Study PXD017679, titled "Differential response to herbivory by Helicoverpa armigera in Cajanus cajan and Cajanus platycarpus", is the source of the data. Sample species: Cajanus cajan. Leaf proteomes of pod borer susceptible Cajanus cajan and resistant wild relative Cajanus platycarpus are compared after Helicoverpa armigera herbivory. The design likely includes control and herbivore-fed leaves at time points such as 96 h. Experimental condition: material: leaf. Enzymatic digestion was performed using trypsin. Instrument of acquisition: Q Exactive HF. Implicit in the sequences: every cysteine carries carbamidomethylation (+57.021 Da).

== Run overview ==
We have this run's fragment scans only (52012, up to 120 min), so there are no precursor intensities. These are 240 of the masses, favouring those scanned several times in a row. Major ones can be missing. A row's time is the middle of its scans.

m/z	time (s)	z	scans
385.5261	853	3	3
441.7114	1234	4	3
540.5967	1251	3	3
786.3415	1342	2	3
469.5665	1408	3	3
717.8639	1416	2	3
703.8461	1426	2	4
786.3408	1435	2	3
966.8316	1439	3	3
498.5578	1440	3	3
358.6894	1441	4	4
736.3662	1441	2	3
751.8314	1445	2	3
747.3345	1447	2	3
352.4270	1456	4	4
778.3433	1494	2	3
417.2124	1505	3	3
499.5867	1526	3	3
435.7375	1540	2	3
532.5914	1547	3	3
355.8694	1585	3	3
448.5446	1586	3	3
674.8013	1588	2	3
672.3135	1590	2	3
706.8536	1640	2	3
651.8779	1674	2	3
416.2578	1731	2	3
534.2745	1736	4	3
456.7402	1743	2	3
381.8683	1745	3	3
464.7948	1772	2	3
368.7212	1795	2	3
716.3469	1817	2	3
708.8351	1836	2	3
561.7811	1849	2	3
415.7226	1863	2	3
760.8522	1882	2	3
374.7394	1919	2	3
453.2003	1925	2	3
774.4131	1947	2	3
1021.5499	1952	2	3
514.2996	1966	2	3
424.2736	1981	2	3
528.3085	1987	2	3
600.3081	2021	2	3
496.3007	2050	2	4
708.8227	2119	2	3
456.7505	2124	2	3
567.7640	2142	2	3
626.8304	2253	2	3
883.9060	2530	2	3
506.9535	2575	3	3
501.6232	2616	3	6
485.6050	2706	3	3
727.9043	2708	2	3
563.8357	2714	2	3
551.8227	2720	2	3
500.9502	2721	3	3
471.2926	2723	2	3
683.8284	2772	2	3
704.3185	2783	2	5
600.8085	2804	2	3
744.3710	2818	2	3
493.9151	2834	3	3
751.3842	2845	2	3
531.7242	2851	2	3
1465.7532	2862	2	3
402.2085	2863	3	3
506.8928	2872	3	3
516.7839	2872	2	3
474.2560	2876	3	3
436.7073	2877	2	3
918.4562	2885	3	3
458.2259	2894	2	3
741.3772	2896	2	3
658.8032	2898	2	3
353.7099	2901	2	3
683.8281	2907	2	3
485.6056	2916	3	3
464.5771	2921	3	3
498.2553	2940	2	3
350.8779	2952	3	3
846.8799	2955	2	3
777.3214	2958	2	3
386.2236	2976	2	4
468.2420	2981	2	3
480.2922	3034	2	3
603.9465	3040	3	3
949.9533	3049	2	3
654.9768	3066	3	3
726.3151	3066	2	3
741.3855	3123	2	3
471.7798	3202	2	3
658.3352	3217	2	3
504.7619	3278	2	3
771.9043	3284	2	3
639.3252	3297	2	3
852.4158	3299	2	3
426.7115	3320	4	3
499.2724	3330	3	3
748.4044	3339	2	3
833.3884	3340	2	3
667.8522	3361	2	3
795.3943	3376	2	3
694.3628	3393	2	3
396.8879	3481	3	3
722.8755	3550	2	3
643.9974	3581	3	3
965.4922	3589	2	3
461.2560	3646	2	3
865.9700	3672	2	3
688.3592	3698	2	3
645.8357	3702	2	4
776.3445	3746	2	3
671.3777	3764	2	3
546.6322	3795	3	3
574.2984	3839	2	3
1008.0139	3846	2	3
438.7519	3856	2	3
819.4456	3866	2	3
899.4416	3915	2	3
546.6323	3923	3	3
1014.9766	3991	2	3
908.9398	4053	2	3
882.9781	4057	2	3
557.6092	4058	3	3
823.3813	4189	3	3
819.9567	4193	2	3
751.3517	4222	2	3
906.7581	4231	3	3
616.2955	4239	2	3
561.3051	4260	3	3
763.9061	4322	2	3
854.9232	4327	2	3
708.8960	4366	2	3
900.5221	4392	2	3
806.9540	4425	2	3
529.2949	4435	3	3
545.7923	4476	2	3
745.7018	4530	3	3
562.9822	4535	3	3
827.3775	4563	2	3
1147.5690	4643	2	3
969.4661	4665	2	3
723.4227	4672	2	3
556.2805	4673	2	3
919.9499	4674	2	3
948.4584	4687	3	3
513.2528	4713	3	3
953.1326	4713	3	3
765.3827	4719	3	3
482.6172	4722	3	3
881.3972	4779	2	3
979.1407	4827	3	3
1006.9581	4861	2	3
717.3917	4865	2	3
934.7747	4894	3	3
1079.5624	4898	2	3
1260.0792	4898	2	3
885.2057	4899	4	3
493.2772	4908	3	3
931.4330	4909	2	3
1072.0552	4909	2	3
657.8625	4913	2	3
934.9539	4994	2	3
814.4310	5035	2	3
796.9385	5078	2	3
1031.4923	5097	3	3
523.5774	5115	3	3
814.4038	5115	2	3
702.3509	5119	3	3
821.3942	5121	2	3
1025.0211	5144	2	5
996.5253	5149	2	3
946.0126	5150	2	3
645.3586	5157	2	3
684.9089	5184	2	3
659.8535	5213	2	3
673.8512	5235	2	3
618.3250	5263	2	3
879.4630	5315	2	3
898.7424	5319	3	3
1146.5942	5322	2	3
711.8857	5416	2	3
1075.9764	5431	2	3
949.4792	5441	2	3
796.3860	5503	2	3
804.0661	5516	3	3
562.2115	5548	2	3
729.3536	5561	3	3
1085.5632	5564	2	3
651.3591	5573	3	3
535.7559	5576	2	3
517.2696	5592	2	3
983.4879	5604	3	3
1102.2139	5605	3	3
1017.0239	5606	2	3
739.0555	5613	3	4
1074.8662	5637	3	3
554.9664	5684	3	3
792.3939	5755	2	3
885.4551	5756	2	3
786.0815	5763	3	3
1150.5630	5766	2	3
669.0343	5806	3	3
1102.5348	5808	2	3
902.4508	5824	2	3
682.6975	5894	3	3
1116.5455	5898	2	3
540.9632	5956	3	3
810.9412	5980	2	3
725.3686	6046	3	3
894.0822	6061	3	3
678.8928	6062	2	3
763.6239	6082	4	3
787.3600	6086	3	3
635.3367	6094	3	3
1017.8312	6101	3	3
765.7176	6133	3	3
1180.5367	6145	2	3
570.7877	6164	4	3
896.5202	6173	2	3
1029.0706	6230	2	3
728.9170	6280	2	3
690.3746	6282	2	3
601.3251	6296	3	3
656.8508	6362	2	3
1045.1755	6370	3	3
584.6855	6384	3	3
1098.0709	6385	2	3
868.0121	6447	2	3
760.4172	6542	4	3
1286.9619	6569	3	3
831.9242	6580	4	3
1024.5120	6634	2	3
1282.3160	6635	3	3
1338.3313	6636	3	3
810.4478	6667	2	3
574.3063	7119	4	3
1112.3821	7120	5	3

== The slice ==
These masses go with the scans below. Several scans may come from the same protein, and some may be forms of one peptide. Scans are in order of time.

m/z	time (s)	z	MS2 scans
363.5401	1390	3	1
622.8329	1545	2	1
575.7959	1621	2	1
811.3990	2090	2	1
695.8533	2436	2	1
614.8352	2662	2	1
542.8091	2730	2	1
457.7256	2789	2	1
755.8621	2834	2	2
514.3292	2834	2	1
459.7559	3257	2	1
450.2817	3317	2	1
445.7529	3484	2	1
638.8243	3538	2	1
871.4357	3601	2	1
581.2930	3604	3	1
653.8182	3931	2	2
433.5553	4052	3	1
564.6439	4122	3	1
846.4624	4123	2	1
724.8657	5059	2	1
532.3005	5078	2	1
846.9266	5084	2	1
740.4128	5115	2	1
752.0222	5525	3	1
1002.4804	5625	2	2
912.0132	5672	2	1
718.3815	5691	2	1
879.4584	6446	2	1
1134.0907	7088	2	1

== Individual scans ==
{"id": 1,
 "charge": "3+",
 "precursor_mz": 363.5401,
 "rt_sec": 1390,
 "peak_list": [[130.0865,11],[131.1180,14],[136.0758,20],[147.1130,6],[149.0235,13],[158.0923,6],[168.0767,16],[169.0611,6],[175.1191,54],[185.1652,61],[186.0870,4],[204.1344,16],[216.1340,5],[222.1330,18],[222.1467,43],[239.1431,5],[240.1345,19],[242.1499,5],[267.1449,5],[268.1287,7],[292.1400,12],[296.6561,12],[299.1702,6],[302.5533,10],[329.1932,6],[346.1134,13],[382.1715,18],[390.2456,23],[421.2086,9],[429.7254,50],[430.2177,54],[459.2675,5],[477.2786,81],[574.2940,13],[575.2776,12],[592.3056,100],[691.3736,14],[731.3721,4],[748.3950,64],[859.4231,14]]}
What each peak is: y(1) at 175.1191, y(3) at 390.2456, y(4) at 477.2786, y(4)²⁺ at 239.1431, y(5) at 592.3056, y(5)²⁺ at 296.6561, y(6) at 691.3736, y(7) at 748.3950, y(1)-NH3 at 158.0923, y(4)-H2O at 459.2675, y(5)-H2O at 574.2940, y(5)-NH3 at 575.2776, y(7)-NH3 at 731.3721, y(8)-NH3 at 859.4231, y(8)-H2O²⁺ at 429.7254, y(8)-NH3²⁺ at 430.2177, a(2) at 185.1652, internal QG at 186.0870, internal SK at 216.1340, internal LQ at 242.1499, internal LQG at 299.1702
Putative peptide: VLQGVDSSKR
Est. probability: 0.99
Protein: Protein kinase domain-containing protein (KK1_005619, A0A151U117)

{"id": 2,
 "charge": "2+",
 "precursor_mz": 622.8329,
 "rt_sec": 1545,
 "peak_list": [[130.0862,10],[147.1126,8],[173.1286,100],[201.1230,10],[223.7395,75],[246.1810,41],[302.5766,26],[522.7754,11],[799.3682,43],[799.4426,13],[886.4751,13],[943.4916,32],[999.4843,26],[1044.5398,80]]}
What each peak is: y(1) at 147.1126, y(2) at 246.1810, y(7) at 799.4426, y(8) at 886.4751, y(9) at 943.4916, y(10) at 1044.5398, y(10)²⁺ at 522.7754, b(2) at 201.1230, b(10) at 999.4843, y(1)-NH3 at 130.0862, a(2) at 173.1286
Putative peptide: SITGSGQRPDVK
Est. probability: 0.99
Protein: PsbP C-terminal domain-containing protein (KK1_006996, A0A151U4S5)

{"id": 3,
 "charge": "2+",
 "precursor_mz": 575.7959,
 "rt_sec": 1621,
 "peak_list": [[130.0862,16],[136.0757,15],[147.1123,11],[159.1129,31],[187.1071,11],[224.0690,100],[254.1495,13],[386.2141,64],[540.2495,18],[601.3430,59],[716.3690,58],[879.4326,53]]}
What each peak is: y(4) at 386.2141, y(6) at 601.3430, y(7) at 716.3690, y(8) at 879.4326, b(3)-H2O at 254.1495, Imm-Y at 136.0757
Putative peptide: GTLYDSKPGGR
Est. probability: 0.90
Protein: UPF0420 protein C16orf58 isogeny (KK1_044938, A0A151QUV7)

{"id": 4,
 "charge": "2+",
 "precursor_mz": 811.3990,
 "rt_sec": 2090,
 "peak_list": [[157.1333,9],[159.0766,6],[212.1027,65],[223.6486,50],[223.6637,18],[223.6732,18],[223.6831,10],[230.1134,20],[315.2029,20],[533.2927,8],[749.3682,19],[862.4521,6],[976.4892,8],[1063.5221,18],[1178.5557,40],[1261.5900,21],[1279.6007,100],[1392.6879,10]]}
What each peak is: y(4) at 533.2927, y(6) at 749.3682, y(7) at 862.4521, y(8) at 976.4892, y(9) at 1063.5221, y(10) at 1178.5557, y(11) at 1279.6007, y(12) at 1392.6879, b(2) at 159.0766, b(3) at 230.1134, y(11)-H2O at 1261.5900, b(3)-H2O at 212.1027
Putative peptide: ASAITDSNLSEEEKK
Est. probability: 0.99
Protein: AIG1-type G domain-containing protein (KK1_021100, A0A151UC35)

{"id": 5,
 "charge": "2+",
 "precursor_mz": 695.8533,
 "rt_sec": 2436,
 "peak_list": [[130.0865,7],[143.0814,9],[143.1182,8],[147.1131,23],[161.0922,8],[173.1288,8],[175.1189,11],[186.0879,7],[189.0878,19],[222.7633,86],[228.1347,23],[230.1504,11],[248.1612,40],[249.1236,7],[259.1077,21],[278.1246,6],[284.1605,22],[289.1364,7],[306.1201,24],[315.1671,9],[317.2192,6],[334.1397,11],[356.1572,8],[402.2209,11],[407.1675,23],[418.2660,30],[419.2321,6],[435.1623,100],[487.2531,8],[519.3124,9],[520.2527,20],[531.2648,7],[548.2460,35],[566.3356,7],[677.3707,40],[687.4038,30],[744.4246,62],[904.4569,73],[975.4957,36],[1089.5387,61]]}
What each peak is: y(1) at 147.1131, y(3) at 317.2192, y(4) at 418.2660, y(5) at 519.3124, y(7) at 687.4038, y(8) at 744.4246, y(9) at 904.4569, y(10) at 975.4957, y(11) at 1089.5387, b(2) at 189.0878, b(5) at 487.2531, y(1)-NH3 at 130.0865, b(3)-H2O at 284.1605, a(2) at 161.0922, internal NA at 186.0879, internal IN at 228.1347, internal SIN at 315.1671
Putative peptide: TSINACGPATTAVK
Est. probability: 0.99
Protein: AIG1-type G domain-containing protein (KK1_021100, A0A151UC35)

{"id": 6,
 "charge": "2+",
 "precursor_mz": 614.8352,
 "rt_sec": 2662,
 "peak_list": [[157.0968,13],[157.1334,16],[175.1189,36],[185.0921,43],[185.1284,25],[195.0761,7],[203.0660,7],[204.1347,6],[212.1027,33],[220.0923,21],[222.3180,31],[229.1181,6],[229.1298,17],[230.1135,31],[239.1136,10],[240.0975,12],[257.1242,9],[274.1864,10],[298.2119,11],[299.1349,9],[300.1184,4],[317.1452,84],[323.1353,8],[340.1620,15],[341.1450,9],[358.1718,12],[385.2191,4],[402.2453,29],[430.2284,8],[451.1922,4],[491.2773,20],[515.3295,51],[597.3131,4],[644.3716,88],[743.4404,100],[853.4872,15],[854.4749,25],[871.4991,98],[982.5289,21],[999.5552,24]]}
What each peak is: y(1) at 175.1189, y(2) at 274.1864, y(3) at 402.2453, y(4) at 515.3295, y(5) at 644.3716, y(6) at 743.4404, y(7) at 871.4991, y(8) at 999.5552, b(3) at 230.1135, b(4) at 358.1718, y(3)-NH3 at 385.2191, y(7)-H2O at 853.4872, y(7)-NH3 at 854.4749, y(8)-NH3 at 982.5289, y(8)-H2O²⁺ at 491.2773, b(3)-H2O at 212.1027, b(4)-H2O at 340.1620, b(4)-NH3 at 341.1450, internal VE at 229.1181, internal QQ-CO at 229.1298, internal QQ at 257.1242
Putative peptide: GATQQVEIQVR
Est. probability: 0.99
Protein: aspartate--tRNA ligase (KK1_004952, A0A151TZF2)

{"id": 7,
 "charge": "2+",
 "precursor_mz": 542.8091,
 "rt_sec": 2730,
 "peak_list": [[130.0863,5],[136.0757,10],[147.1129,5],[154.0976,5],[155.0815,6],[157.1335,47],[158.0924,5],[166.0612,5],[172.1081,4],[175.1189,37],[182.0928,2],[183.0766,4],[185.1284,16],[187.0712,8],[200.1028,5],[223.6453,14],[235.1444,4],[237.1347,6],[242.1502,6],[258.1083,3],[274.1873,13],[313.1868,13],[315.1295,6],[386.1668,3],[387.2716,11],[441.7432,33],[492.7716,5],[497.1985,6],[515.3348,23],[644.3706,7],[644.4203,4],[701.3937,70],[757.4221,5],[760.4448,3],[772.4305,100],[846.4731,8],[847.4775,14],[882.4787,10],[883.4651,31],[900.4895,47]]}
What each peak is: y(1) at 175.1189, y(2) at 274.1873, y(3) at 387.2716, y(4) at 515.3348, y(5) at 644.3706, y(6) at 701.3937, y(7) at 772.4305, y(8) at 900.4895, b(2) at 185.1284, b(3) at 313.1868, y(1)-NH3 at 158.0924, y(8)-H2O at 882.4787, y(8)-NH3 at 883.4651, y(8)-H2O²⁺ at 441.7432, a(2) at 157.1335, internal QA-CO at 172.1081, internal GE at 187.0712, internal QA at 200.1028, internal LQ at 242.1502, internal EQ at 258.1083, internal GEQ at 315.1295, internal QAGE at 386.1668
Putative peptide: ALQAGEQLVR
Est. probability: 0.99
Protein: aspartate--tRNA ligase (KK1_004952, A0A151TZF2)

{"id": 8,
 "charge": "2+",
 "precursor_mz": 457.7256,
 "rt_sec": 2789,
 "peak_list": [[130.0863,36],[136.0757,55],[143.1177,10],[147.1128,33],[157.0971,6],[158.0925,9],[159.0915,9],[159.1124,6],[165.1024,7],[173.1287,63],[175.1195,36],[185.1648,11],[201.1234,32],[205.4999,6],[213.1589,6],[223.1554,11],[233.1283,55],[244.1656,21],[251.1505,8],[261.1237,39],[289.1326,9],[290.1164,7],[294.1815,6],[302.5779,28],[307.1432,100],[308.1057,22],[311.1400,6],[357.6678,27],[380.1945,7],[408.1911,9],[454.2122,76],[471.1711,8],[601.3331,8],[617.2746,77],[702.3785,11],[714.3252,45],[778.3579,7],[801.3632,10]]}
What each peak is: y(1) at 147.1128, y(2) at 307.1432, y(3) at 454.2122, y(4) at 617.2746, y(5) at 714.3252, y(5)²⁺ at 357.6678, y(6) at 801.3632, b(2) at 201.1234, y(1)-NH3 at 130.0863, y(2)-H2O at 289.1326, y(2)-NH3 at 290.1164, a(2) at 173.1287, internal PY-CO at 233.1283, internal PY at 261.1237, internal FC at 308.1057, internal YF at 311.1400, internal PYF at 408.1911, internal YFC at 471.1711, Imm-Y at 136.0757
Putative peptide: ISPYFCK
Est. probability: 0.99
Protein: Glycoside hydrolase 123 catalytic domain-containing protein (KK1_019176, A0A151TC21)

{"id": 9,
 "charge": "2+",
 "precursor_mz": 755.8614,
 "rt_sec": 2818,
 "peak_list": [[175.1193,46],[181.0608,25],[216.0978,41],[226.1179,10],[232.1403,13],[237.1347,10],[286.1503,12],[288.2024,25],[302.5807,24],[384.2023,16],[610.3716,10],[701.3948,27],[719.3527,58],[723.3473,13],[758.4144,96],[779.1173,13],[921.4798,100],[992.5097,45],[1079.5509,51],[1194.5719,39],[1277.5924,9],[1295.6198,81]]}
What each peak is: y(1) at 175.1193, y(2) at 288.2024, y(6) at 701.3948, y(7) at 758.4144, y(8) at 921.4798, y(9) at 992.5097, y(10) at 1079.5509, y(11) at 1194.5719, y(12) at 1295.6198, b(2) at 216.0978
Putative peptide: SQTDSAYGANVEIR
Est. probability: 0.99
Protein: AIG1-type G domain-containing protein (KK1_021100, A0A151UC35)

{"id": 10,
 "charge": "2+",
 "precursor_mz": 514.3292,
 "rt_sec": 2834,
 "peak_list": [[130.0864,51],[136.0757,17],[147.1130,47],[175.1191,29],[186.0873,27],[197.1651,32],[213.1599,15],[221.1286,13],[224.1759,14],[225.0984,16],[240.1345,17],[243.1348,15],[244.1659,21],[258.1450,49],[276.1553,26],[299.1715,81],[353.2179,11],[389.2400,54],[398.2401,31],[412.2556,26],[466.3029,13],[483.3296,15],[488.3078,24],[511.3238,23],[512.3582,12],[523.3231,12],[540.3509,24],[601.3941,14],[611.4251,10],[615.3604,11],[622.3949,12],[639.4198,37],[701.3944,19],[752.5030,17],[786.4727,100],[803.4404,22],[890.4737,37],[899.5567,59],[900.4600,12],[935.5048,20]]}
What each peak is: y(1) at 147.1130, y(2) at 276.1553, y(3) at 389.2400, y(4) at 488.3078, y(5) at 601.3941, y(7) at 786.4727, y(8) at 899.5567, b(5) at 540.3509, b(6) at 639.4198, b(7) at 752.5030, y(1)-NH3 at 130.0864, y(2)-H2O at 258.1450, b(2)-H2O at 224.1759, b(5)-NH3 at 523.3231, b(6)-NH3 at 622.3949, a(5) at 512.3582, a(6) at 611.4251, internal GQ at 186.0873, internal LV at 213.1599, internal LE at 243.1348, internal LGQ at 299.1715, internal GQLV at 398.2401, internal LGQL at 412.2556
Putative peptide: KLGQLVLEK
Est. probability: 0.99
Protein: aspartate--tRNA ligase (KK1_004952, A0A151TZF2)

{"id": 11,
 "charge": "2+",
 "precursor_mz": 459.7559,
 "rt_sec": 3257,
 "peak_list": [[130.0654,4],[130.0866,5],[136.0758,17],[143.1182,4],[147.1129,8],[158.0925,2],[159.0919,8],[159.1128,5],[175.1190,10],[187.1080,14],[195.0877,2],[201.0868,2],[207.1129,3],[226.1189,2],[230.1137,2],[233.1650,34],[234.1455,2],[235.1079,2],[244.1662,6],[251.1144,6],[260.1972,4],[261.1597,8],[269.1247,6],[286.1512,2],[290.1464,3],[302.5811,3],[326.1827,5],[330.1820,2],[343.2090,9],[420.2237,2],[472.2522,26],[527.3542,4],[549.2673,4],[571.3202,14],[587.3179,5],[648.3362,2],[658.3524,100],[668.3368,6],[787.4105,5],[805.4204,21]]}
What each peak is: y(2) at 187.1080, y(3) at 343.2090, y(4) at 472.2522, y(5) at 571.3202, y(6) at 658.3524, y(7) at 805.4204, b(2) at 261.1597, y(3)-NH3 at 326.1827, y(7)-H2O at 787.4105, b(3)-H2O at 330.1820, a(2) at 233.1650, internal FS-CO at 207.1129, internal FS at 235.1079, internal ER at 286.1512
Putative peptide: LFSVERPA
Est. probability: 0.99
Protein: AIG1-type G domain-containing protein (KK1_021100, A0A151UC35)

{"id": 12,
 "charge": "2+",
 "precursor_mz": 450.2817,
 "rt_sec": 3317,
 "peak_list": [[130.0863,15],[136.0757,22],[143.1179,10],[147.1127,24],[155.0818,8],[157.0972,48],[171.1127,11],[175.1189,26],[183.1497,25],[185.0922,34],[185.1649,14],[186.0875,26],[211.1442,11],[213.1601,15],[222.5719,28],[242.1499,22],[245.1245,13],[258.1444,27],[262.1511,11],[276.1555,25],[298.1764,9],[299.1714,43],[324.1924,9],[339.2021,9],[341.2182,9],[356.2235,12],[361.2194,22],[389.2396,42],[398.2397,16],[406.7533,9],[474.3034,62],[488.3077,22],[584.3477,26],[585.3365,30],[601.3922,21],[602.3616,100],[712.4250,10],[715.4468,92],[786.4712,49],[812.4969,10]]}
Relative to scan 10, this peptide measures about 128.10 Da lighter. Recurring here: scan 10's y(1), y(2), y(3), y(4), y(5) and y(7).
What each peak is: y(1) at 147.1127, y(2) at 276.1555, y(3) at 389.2396, y(4) at 488.3077, y(5) at 601.3922, y(7) at 786.4712, b(2) at 171.1127, b(3) at 299.1714, y(1)-NH3 at 130.0863, y(2)-H2O at 258.1444, y(6)-NH3 at 712.4250, y(6)-H2O²⁺ at 356.2235, a(2) at 143.1179, internal QLV at 341.2182, internal GQLV at 398.2397
Putative peptide: LGQLVLEK
Est. probability: 0.99
Protein: aspartate--tRNA ligase (KK1_004952, A0A151TZF2)

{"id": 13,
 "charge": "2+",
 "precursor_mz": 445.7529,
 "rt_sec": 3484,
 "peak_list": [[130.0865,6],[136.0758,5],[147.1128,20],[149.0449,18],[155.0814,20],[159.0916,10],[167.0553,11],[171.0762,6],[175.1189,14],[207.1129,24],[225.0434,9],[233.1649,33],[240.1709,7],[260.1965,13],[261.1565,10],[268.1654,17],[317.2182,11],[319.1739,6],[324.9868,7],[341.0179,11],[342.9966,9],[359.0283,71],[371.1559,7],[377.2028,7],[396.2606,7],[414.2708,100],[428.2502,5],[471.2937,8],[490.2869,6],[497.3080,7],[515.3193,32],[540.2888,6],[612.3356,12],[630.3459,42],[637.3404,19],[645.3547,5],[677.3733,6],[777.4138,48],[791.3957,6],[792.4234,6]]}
What each peak is: y(1) at 147.1128, y(2) at 260.1965, y(3) at 317.2182, y(4) at 414.2708, y(5) at 515.3193, y(6) at 630.3459, y(7) at 777.4138, b(2) at 261.1565, y(1)-NH3 at 130.0865, y(4)-H2O at 396.2606, y(5)-H2O at 497.3080, y(6)-H2O at 612.3356, a(2) at 233.1649, internal PG at 155.0814, internal PGL at 268.1654, internal DTPG at 371.1559
Putative peptide: IFDTPGLK
Est. probability: 0.99
Protein: AIG1-type G domain-containing protein (KK1_021100, A0A151UC35)

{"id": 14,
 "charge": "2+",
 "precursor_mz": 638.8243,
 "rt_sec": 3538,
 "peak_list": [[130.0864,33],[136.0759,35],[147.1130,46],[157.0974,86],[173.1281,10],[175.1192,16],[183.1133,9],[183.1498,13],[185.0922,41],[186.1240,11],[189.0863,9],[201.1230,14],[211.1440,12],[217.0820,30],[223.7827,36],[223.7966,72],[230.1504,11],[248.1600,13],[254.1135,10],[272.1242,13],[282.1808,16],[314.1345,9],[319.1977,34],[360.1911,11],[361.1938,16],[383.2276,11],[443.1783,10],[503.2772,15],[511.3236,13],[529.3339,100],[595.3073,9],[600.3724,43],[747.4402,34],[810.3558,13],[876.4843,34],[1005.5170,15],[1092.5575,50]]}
What each peak is: y(1) at 147.1130, y(2) at 248.1600, y(3) at 319.1977, y(5) at 529.3339, y(6) at 600.3724, y(7) at 747.4402, y(8) at 876.4843, y(9) at 1005.5170, y(10) at 1092.5575, y(11)²⁺ at 595.3073, b(2) at 185.0922, b(3) at 272.1242, y(1)-NH3 at 130.0864, y(2)-H2O at 230.1504, y(5)-H2O at 511.3236, b(3)-H2O at 254.1135, a(2) at 157.0974, internal PL-CO at 183.1498, internal SE-CO at 189.0863, internal PL at 211.1440, internal SE at 217.0820, internal APL at 282.1808, internal PSE at 314.1345, internal PLAT at 383.2276, internal PSEE at 443.1783
Putative peptide: SPSEEFAPLATK
Est. probability: 0.99
Protein: PsbP C-terminal domain-containing protein (KK1_006996, A0A151U4S5)

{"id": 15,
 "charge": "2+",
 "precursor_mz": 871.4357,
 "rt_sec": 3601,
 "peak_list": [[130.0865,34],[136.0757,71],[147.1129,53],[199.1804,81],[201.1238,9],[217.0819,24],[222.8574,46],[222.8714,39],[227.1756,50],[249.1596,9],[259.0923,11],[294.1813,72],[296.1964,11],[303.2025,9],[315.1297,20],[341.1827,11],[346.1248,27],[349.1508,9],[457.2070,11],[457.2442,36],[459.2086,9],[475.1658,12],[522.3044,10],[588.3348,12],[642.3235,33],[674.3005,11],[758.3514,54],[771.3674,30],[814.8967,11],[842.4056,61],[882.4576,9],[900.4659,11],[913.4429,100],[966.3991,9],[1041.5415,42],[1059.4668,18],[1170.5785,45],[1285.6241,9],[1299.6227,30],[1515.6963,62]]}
What each peak is: y(1) at 147.1129, y(2) at 294.1813, y(3) at 457.2442, y(5) at 642.3235, y(6) at 771.3674, y(7) at 842.4056, y(8) at 913.4429, y(9) at 1041.5415, y(10) at 1170.5785, y(11) at 1299.6227, y(13) at 1515.6963, y(13)²⁺ at 758.3514, y(14)²⁺ at 814.8967, b(2) at 227.1756, b(8) at 900.4659, b(12) at 1285.6241, y(1)-NH3 at 130.0865, b(3)-H2O at 296.1964, b(8)-H2O at 882.4576, a(2) at 199.1804, internal LS at 201.1238, internal SE at 217.0819, internal EE at 259.0923, internal AEN at 315.1297, internal SEE at 346.1248, internal NAY at 349.1508, internal LSEE at 459.2086, internal SEEE at 475.1658, Imm-Y at 136.0757
Putative peptide: ILSEEEKAAENAYFK
Est. probability: 0.99
Protein: Uncharacterized protein (KK1_022359, A0A151TNU0)

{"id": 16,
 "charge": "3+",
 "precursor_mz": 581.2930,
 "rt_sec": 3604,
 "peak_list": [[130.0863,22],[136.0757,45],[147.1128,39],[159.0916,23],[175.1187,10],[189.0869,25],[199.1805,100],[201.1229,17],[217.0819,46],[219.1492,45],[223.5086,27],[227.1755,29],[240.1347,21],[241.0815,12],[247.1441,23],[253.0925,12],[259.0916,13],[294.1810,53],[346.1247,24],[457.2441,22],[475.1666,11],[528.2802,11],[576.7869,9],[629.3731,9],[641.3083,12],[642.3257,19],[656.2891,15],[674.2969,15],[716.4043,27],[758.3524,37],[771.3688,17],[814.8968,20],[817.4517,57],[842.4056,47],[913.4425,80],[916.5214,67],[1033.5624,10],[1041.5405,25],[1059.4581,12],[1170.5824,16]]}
Same neutral mass as scan 15, at another charge and at about the same time. The peaks in common include scan 15's y(5), y(6), y(7), y(8), y(9), y(10), y(13)²⁺ and y(14)²⁺.
What each peak is: y(1) at 147.1128, y(2) at 294.1810, y(3) at 457.2441, y(4) at 528.2802, y(5) at 642.3257, y(6) at 771.3688, y(7) at 842.4056, y(8) at 913.4425, y(9) at 1041.5405, y(10) at 1170.5824, y(13)²⁺ at 758.3524, y(14)²⁺ at 814.8968, b(2) at 227.1755, y(1)-NH3 at 130.0863, y(10)-H2O²⁺ at 576.7869, y(11)-H2O²⁺ at 641.3083, a(2) at 199.1805, internal SE-CO at 189.0869, internal LS at 201.1229, internal SE at 217.0819, internal EE-H2O at 241.0815, internal EE at 259.0916, internal SEE at 346.1247, internal SEEE at 475.1666, Imm-Y at 136.0757
Putative peptide: ILSEEEKAAENAYFK
Est. probability: 0.99
Protein: Uncharacterized protein (KK1_022359, A0A151TNU0)
Further peaks fit a co-eluting peptide: FVVTSNGAVLR/2 at m/z 581.83, with y(1) at 175.1187, b(2) at 247.1441, y(6) at 629.3731, y(7) at 716.4043, y(8) at 817.4517, y(9) at 916.5214

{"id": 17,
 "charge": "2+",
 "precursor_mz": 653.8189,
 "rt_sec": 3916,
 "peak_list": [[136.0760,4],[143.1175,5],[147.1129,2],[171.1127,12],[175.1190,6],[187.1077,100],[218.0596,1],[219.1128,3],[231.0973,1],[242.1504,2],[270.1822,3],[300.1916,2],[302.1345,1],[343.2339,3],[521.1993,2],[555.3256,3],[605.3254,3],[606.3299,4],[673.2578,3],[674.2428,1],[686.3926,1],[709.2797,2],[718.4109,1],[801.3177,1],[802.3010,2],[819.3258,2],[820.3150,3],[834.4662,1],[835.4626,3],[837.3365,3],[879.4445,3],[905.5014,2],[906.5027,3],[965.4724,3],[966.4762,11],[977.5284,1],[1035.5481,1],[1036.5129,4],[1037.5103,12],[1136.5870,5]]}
What each peak is: none made
Putative peptide: no confident match

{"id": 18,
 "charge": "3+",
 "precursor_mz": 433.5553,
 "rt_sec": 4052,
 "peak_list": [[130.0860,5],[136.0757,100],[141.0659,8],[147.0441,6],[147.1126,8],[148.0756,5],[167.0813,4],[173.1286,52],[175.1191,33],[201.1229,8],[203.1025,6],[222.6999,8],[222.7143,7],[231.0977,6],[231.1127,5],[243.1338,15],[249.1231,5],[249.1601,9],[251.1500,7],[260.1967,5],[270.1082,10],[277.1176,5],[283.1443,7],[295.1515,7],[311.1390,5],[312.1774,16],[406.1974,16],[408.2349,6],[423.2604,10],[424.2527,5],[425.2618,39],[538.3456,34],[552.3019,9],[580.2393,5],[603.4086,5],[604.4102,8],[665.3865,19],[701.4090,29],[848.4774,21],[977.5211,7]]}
What each peak is: y(1) at 175.1191, y(2) at 312.1774, y(3) at 425.2618, y(4) at 538.3456, y(5) at 701.4090, y(6) at 848.4774, y(7) at 977.5211, y(2)-NH3 at 295.1515, y(3)-NH3 at 408.2349, b(5)-H2O at 580.2393, internal TE-CO at 203.1025, internal TE at 231.0977, internal EF-CO at 249.1231, internal LH at 251.1500, internal EF at 277.1176, internal FY-CO at 283.1443, internal FY at 311.1390, Imm-Y at 136.0757
Putative peptide: YGTEFYILHR
Est. probability: 0.99
Protein: aspartate--tRNA ligase (KK1_004952, A0A151TZF2)

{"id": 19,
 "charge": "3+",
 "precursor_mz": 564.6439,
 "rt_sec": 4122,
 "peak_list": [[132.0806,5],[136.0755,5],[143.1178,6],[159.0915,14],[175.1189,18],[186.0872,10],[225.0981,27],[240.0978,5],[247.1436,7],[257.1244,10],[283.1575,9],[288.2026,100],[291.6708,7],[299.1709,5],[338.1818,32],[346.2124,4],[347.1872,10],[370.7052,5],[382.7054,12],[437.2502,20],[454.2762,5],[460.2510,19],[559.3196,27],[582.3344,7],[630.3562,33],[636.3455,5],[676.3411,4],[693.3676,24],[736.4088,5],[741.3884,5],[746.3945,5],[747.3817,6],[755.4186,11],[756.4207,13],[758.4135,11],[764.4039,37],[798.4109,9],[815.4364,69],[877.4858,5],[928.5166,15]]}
What each peak is: y(1) at 175.1189, y(2) at 288.2026, y(4) at 460.2510, y(5) at 559.3196, y(6) at 630.3562, y(7) at 758.4135, y(8) at 815.4364, y(9) at 928.5166, b(2) at 225.0981, b(3) at 338.1818, b(4) at 437.2502, b(5)²⁺ at 283.1575, b(6) at 693.3676, b(6)²⁺ at 347.1872, b(7) at 764.4039, b(7)²⁺ at 382.7054, b(8) at 877.4858, y(7)-NH3 at 741.3884, y(7)-H2O²⁺ at 370.7052, y(8)-NH3 at 798.4109, b(6)-NH3 at 676.3411, b(7)-H2O at 746.3945, b(7)-NH3 at 747.3817, b(13)-H2O²⁺ at 636.3455, a(7) at 736.4088, internal GQ at 186.0872, internal QQ at 257.1244, internal IGQ at 299.1709
Putative peptide: SHIVQQAIGQAVGDIR
Est. probability: 0.99
Protein: AIG1-type G domain-containing protein (KK1_021100, A0A151UC35)

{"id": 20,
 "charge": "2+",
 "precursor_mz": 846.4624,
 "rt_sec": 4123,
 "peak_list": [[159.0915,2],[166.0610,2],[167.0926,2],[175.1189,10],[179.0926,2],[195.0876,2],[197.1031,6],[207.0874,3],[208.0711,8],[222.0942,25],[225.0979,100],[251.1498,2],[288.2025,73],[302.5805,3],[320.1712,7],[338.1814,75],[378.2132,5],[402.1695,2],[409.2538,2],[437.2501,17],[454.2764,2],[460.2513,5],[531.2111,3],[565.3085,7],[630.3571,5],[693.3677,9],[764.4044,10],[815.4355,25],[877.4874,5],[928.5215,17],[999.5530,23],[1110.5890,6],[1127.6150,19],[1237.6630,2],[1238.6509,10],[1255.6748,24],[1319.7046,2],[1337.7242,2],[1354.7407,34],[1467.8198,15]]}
Same neutral mass as scan 19, at another charge and at about the same time. Recurring here: scan 19's b(7), b(8), y(1), y(2), y(4), y(6), y(8) and y(9).
What each peak is: y(1) at 175.1189, y(2) at 288.2025, y(4) at 460.2513, y(6) at 630.3571, y(8) at 815.4355, y(9) at 928.5215, y(10) at 999.5530, y(11) at 1127.6150, y(12) at 1255.6748, y(13) at 1354.7407, y(14) at 1467.8198, b(2) at 225.0979, b(3) at 338.1814, b(4) at 437.2501, b(5) at 565.3085, b(6) at 693.3677, b(7) at 764.4044, b(8) at 877.4874, y(11)-NH3 at 1110.5890, y(12)-H2O at 1237.6630, y(12)-NH3 at 1238.6509, y(13)-NH3 at 1337.7242, b(2)-H2O at 207.0874, b(3)-H2O at 320.1712, a(2) at 197.1031, a(4) at 409.2538, internal HI at 251.1498
Putative peptide: SHIVQQAIGQAVGDIR
Est. probability: 0.99
Protein: AIG1-type G domain-containing protein (KK1_021100, A0A151UC35)

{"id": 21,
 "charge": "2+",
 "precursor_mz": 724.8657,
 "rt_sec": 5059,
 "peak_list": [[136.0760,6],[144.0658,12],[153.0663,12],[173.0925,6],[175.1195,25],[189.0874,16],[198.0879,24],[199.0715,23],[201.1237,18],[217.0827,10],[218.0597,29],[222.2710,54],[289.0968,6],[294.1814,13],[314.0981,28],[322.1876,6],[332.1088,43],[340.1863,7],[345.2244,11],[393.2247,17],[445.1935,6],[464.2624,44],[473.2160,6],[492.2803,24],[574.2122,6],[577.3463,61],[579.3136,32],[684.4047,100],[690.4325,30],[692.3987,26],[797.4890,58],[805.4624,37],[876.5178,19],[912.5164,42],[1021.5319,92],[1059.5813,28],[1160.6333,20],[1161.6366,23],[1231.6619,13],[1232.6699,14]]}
What each peak is: y(1) at 175.1195, y(3) at 345.2244, y(6) at 684.4047, y(7) at 797.4890, y(8) at 912.5164, y(9) at 1059.5813, y(10) at 1160.6333, y(11) at 1231.6619, b(2) at 218.0597, b(3) at 289.0968, internal PLE at 340.1863, y(10)+i at 1161.6366, y(11)+i at 1232.6699
Putative peptide: GCATFDIPLEVAR
Est. probability: 0.99
Protein: Isochorismatase family protein pncA (KK1_023617, A0A151T2I1)

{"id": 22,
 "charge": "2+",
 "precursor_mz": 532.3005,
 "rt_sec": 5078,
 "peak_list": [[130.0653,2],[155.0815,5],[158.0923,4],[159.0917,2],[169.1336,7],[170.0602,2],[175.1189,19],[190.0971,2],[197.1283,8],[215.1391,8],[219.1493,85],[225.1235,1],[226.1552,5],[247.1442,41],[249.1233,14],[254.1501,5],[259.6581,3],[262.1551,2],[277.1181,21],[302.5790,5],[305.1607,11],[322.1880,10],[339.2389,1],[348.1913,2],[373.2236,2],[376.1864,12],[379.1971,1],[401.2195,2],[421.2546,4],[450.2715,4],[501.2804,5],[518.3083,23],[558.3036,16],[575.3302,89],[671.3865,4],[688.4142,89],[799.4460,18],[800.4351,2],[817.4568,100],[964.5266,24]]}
What each peak is: y(1) at 175.1189, y(2) at 322.1880, y(3) at 421.2546, y(4) at 518.3083, y(4)²⁺ at 259.6581, y(5) at 575.3302, y(6) at 688.4142, y(7) at 817.4568, y(8) at 964.5266, b(2) at 247.1442, b(3) at 376.1864, y(1)-NH3 at 158.0923, y(2)-NH3 at 305.1607, y(4)-NH3 at 501.2804, y(5)-NH3 at 558.3036, y(6)-NH3 at 671.3865, y(7)-H2O at 799.4460, y(7)-NH3 at 800.4351, a(2) at 219.1493, a(3) at 348.1913, internal GP at 155.0815, internal PV-CO at 169.1336, internal PV at 197.1283, internal FE-CO at 249.1233, internal GPV at 254.1501, internal FE at 277.1181, internal GPVF at 401.2195
Putative peptide: VFEIGPVFR
Est. probability: 0.99
Protein: aspartate--tRNA ligase (KK1_004952, A0A151TZF2)

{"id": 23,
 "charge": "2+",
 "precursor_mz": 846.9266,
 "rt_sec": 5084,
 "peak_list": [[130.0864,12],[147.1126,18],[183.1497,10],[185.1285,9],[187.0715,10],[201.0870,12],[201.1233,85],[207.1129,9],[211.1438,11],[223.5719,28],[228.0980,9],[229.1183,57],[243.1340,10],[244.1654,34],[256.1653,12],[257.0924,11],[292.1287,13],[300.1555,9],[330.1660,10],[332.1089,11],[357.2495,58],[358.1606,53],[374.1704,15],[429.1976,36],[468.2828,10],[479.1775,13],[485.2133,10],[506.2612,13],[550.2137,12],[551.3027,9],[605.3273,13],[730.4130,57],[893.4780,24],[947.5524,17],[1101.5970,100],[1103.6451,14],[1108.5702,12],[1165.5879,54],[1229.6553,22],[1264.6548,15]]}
What each peak is: y(1) at 147.1126, y(3) at 357.2495, y(6) at 730.4130, y(7) at 893.4780, y(9) at 1108.5702, y(10) at 1165.5879, y(11) at 1264.6548, b(2) at 229.1183, b(3) at 358.1606, b(4) at 429.1976, y(1)-NH3 at 130.0864, y(4)-H2O at 468.2828, a(2) at 201.1233, a(3) at 330.1660, internal PL-CO at 183.1497, internal EA at 201.0870, internal PL at 211.1438, internal LE at 243.1340, internal QY at 292.1287, internal EAV at 300.1555, internal PFE at 374.1704
Putative peptide: DLEAVGSQYPFEPLK
Est. probability: 0.99
Protein: aspartate--tRNA ligase (KK1_004952, A0A151TZF2)

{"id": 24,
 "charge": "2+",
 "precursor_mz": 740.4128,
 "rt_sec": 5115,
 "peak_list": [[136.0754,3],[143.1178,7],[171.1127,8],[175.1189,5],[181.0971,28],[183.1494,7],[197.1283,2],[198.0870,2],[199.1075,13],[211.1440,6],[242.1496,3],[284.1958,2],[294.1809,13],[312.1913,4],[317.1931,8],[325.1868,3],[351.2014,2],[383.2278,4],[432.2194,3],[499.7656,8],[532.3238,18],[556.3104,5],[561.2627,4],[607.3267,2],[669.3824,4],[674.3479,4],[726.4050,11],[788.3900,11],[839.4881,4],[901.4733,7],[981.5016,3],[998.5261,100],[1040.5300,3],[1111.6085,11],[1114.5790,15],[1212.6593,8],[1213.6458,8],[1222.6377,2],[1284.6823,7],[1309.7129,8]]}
What each peak is: y(1) at 175.1189, y(3) at 317.1931, y(4) at 432.2194, y(5) at 561.2627, y(6) at 674.3479, y(7) at 788.3900, y(8) at 901.4733, y(9) at 998.5261, y(9)²⁺ at 499.7656, y(10) at 1111.6085, y(10)²⁺ at 556.3104, y(11) at 1212.6593, y(12) at 1309.7129, b(2) at 171.1127, y(9)-NH3 at 981.5016, b(4)-H2O at 351.2014, a(2) at 143.1178, internal PT-H2O at 181.0971, internal LP-CO at 183.1494, internal VP at 197.1283, internal PT at 199.1075, internal LP at 211.1440, internal PTL-H2O at 294.1809, internal PTL at 312.1913, internal PIN at 325.1868
Putative peptide: AVPTLPINLEDAAR
Est. probability: 0.99
Protein: aspartate--tRNA ligase (KK1_004952, A0A151TZF2)

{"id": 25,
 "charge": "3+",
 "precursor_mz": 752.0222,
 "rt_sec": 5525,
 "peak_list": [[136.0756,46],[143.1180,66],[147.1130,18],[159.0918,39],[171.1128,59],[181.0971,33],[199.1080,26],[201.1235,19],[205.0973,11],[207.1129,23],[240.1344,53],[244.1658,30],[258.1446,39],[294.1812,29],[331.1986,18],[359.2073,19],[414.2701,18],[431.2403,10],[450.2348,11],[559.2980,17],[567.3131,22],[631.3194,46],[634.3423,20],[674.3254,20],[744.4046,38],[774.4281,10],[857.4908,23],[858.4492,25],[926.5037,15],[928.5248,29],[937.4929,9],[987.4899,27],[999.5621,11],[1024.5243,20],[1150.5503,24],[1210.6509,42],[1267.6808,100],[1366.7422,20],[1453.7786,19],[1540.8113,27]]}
What each peak is: y(1) at 147.1130, y(2) at 294.1812, y(3) at 431.2403, y(4) at 559.2980, y(5) at 674.3254, y(7) at 858.4492, y(8) at 987.4899, y(9) at 1150.5503, b(2) at 205.0973, Imm-Y at 136.0756, Imm-W at 159.0918
Putative peptide: FGVQQGTAEWYEALDQHFK
Est. probability: 0.99
Protein: Glycoside hydrolase 123 catalytic domain-containing protein (KK1_019176, A0A151TC21)

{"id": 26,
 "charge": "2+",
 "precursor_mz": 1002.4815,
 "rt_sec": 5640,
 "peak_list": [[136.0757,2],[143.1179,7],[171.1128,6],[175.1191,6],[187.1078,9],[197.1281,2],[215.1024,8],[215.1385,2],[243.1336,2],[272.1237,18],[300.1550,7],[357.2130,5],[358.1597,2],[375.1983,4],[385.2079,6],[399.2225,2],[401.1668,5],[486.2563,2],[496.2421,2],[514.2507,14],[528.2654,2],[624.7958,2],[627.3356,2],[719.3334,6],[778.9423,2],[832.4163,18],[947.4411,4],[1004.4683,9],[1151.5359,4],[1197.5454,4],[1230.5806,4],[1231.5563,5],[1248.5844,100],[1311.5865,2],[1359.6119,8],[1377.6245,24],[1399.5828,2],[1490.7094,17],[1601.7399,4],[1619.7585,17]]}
What each peak is: y(1) at 175.1191, y(3) at 375.1983, y(6) at 719.3334, y(7) at 832.4163, y(8) at 947.4411, y(9) at 1004.4683, y(10) at 1151.5359, y(11) at 1248.5844, y(11)²⁺ at 624.7958, y(12) at 1377.6245, y(13) at 1490.7094, y(14) at 1619.7585, b(2) at 215.1024, b(3) at 272.1237, b(4) at 385.2079, b(5) at 514.2507, b(6) at 627.3356, y(11)-H2O at 1230.5806, y(11)-NH3 at 1231.5563, y(12)-H2O at 1359.6119, y(14)-H2O at 1601.7399, b(5)-H2O at 496.2421, a(2) at 187.1078, a(4) at 357.2130, a(5) at 486.2563, internal GI-CO at 143.1179, internal GI at 171.1128, internal IE-CO at 215.1385, internal IE at 243.1336, internal GIE at 300.1550, internal VGIE at 399.2225
Putative peptide: DVGIEIEPFGDLNTEAER
Est. probability: 0.99
Protein: aspartate--tRNA ligase (KK1_004952, A0A151TZF2)

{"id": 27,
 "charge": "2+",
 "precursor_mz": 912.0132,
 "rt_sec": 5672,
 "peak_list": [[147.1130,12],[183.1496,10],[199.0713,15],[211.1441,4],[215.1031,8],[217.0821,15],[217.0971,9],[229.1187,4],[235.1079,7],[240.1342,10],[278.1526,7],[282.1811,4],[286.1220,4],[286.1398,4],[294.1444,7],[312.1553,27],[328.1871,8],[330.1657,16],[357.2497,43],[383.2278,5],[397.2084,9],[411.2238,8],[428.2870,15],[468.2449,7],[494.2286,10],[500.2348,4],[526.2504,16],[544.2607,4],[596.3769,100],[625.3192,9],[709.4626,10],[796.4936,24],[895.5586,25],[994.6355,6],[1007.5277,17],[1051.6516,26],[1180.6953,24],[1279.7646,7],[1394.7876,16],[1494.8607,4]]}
What each peak is: y(1) at 147.1130, y(3) at 357.2497, y(4) at 428.2870, y(6) at 596.3769, y(7) at 709.4626, y(8) at 796.4936, y(9) at 895.5586, y(10) at 994.6355, y(11) at 1051.6516, y(12) at 1180.6953, y(13) at 1279.7646, y(14) at 1394.7876, b(2) at 217.0821, b(3) at 330.1657, b(5) at 544.2607, b(2)-H2O at 199.0713, b(3)-H2O at 312.1553, b(4)-H2O at 411.2238, b(5)-H2O at 526.2504, b(6)-H2O at 625.3192, internal IP-CO at 183.1496, internal IP at 211.1441, internal VD at 215.1031, internal VE at 229.1187, internal PAA at 240.1342, internal IPA at 282.1811, internal VEG at 286.1398, internal IVD at 328.1871
Putative peptide: ESIVDVEGVVSIPAAPIK
Est. probability: 0.99
Protein: aspartate--tRNA ligase (KK1_004952, A0A151TZF2)

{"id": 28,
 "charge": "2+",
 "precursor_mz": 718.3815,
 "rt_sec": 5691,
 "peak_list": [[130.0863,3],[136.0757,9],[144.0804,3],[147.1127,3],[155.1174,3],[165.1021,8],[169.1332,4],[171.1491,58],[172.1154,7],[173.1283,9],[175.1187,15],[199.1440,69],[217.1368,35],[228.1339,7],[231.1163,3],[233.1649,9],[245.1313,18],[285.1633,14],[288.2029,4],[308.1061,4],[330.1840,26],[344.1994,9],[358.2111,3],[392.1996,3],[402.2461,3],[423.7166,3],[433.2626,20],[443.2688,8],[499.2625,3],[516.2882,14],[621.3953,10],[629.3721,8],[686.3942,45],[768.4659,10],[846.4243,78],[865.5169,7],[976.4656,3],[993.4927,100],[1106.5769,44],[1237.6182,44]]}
What each peak is: y(1) at 175.1187, y(2) at 288.2029, y(3) at 402.2461, y(4) at 516.2882, y(5) at 629.3721, y(6) at 686.3942, y(7) at 846.4243, y(7)²⁺ at 423.7166, y(8) at 993.4927, y(9) at 1106.5769, y(10) at 1237.6182, b(2) at 199.1440, b(3) at 330.1840, b(4) at 443.2688, y(4)-NH3 at 499.2625, y(8)-NH3 at 976.4656, a(2) at 171.1491, internal ML-CO at 217.1368, internal LN at 228.1339, internal VM at 231.1163, internal ML at 245.1313, internal FC at 308.1061, internal VML at 344.1994, internal MLF at 392.1996
Putative peptide: VVMLFCGLNNIR
Est. probability: 0.99
Protein: aspartate--tRNA ligase (KK1_004952, A0A151TZF2)

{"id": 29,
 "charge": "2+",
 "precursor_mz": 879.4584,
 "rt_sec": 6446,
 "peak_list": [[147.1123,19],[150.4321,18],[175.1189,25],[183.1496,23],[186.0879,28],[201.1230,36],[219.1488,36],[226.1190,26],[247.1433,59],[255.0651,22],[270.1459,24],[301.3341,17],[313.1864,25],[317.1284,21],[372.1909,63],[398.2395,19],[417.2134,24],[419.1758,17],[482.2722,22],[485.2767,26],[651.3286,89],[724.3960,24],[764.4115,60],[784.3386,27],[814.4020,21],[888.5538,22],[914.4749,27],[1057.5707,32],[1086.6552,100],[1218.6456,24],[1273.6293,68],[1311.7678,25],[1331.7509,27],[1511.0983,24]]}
What each peak is: y(1) at 147.1123, y(4) at 482.2722, y(6) at 724.3960, y(9) at 1057.5707, y(11) at 1273.6293, b(3) at 372.1909, b(4) at 485.2767
Putative peptide: [Gln->pyro-Glu]-QFLLSESFVEIHTPK
Est. probability: 0.80
Protein: aspartate--tRNA ligase (KK1_004952, A0A151TZF2), if the peptide is right

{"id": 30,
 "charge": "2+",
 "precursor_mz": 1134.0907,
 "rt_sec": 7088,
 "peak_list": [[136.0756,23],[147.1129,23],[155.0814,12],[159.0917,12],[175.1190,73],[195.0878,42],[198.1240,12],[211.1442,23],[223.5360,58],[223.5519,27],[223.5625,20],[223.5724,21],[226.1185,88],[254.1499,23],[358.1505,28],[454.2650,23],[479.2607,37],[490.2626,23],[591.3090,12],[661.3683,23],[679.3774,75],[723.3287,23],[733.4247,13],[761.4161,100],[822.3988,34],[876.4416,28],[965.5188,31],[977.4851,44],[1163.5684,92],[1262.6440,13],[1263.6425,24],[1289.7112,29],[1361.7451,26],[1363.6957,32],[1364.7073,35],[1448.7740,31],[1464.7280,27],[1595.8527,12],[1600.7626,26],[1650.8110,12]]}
What each peak is: none made
Putative peptide: none found

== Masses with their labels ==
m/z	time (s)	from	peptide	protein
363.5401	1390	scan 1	VLQGVDSSKR	Protein kinase domain-containing protein (A0A151U117)
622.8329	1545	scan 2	SITGSGQRPDVK	PsbP C-terminal domain-containing protein (A0A151U4S5)
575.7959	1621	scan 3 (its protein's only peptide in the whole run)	GTLYDSKPGGR	UPF0420 protein C16orf58 isogeny (A0A151QUV7) (rests on one peptide)
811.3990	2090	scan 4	ASAITDSNLSEEEKK	AIG1-type G domain-containing protein (A0A151UC35)
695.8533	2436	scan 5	TSINACGPATTAVK	AIG1-type G domain-containing protein (A0A151UC35)
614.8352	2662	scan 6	GATQQVEIQVR	aspartate--tRNA ligase (A0A151TZF2)
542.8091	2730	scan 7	ALQAGEQLVR	aspartate--tRNA ligase (A0A151TZF2)
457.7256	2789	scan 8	ISPYFCK	Glycoside hydrolase 123 catalytic domain-containing protein (A0A151TC21)
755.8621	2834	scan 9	SQTDSAYGANVEIR	AIG1-type G domain-containing protein (A0A151UC35)
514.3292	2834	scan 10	KLGQLVLEK	aspartate--tRNA ligase (A0A151TZF2)
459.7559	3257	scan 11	LFSVERPA	AIG1-type G domain-containing protein (A0A151UC35)
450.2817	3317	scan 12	LGQLVLEK	aspartate--tRNA ligase (A0A151TZF2)
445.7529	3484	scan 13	IFDTPGLK	AIG1-type G domain-containing protein (A0A151UC35)
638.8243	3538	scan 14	SPSEEFAPLATK	PsbP C-terminal domain-containing protein (A0A151U4S5)
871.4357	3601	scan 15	ILSEEEKAAENAYFK	Uncharacterized protein (A0A151TNU0)
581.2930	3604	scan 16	ILSEEEKAAENAYFK	Uncharacterized protein (A0A151TNU0)
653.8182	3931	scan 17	unassigned	-
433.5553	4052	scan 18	YGTEFYILHR	aspartate--tRNA ligase (A0A151TZF2)
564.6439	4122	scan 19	SHIVQQAIGQAVGDIR	AIG1-type G domain-containing protein (A0A151UC35)
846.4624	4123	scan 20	SHIVQQAIGQAVGDIR	AIG1-type G domain-containing protein (A0A151UC35)
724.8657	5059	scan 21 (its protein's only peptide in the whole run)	GCATFDIPLEVAR	Isochorismatase family protein pncA (A0A151T2I1) (rests on one peptide)
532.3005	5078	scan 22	VFEIGPVFR	aspartate--tRNA ligase (A0A151TZF2)
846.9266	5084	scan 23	DLEAVGSQYPFEPLK	aspartate--tRNA ligase (A0A151TZF2)
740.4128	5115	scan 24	AVPTLPINLEDAAR	aspartate--tRNA ligase (A0A151TZF2)
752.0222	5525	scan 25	FGVQQGTAEWYEALDQHFK	Glycoside hydrolase 123 catalytic domain-containing protein (A0A151TC21)
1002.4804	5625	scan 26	DVGIEIEPFGDLNTEAER	aspartate--tRNA ligase (A0A151TZF2)
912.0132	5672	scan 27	ESIVDVEGVVSIPAAPIK	aspartate--tRNA ligase (A0A151TZF2)
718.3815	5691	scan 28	VVMLFCGLNNIR	aspartate--tRNA ligase (A0A151TZF2)
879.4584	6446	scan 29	[Gln->pyro-Glu]-QFLLSESFVEIHTPK (uncertain)	aspartate--tRNA ligase (A0A151TZF2), if the peptide is right
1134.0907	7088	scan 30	unassigned	-

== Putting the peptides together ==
- Scans 2 and 14: 2 peptides of PsbP C-terminal domain-containing protein (KK1_006996, A0A151U4S5). These scans cover residues 32-43 and 191-202 of its 277 residues.
- Scans 4, 5, 9, 11, 13, 19 and 20: 6 peptides of AIG1-type G domain-containing protein (KK1_021100, A0A151UC35). These scans cover residues 108-115, 143-157, 253-266, 279-286, 378-393 and 737-750 of its 847 residues.
- Scans 6, 7, 10, 12, 18, 22, 23, 24, 26, 27 and 28: 11 peptides of aspartate--tRNA ligase (KK1_004952, A0A151TZF2). These scans cover residues 38-66, 74-87, 95-104, 196-204, 255-269, 288-324 and 407-418 of its 432 residues. Scan 29 may belong here too.
- Scans 8 and 25: 2 peptides of Glycoside hydrolase 123 catalytic domain-containing protein (KK1_019176, A0A151TC21). These scans cover residues 248-266 and 273-279 of its 593 residues.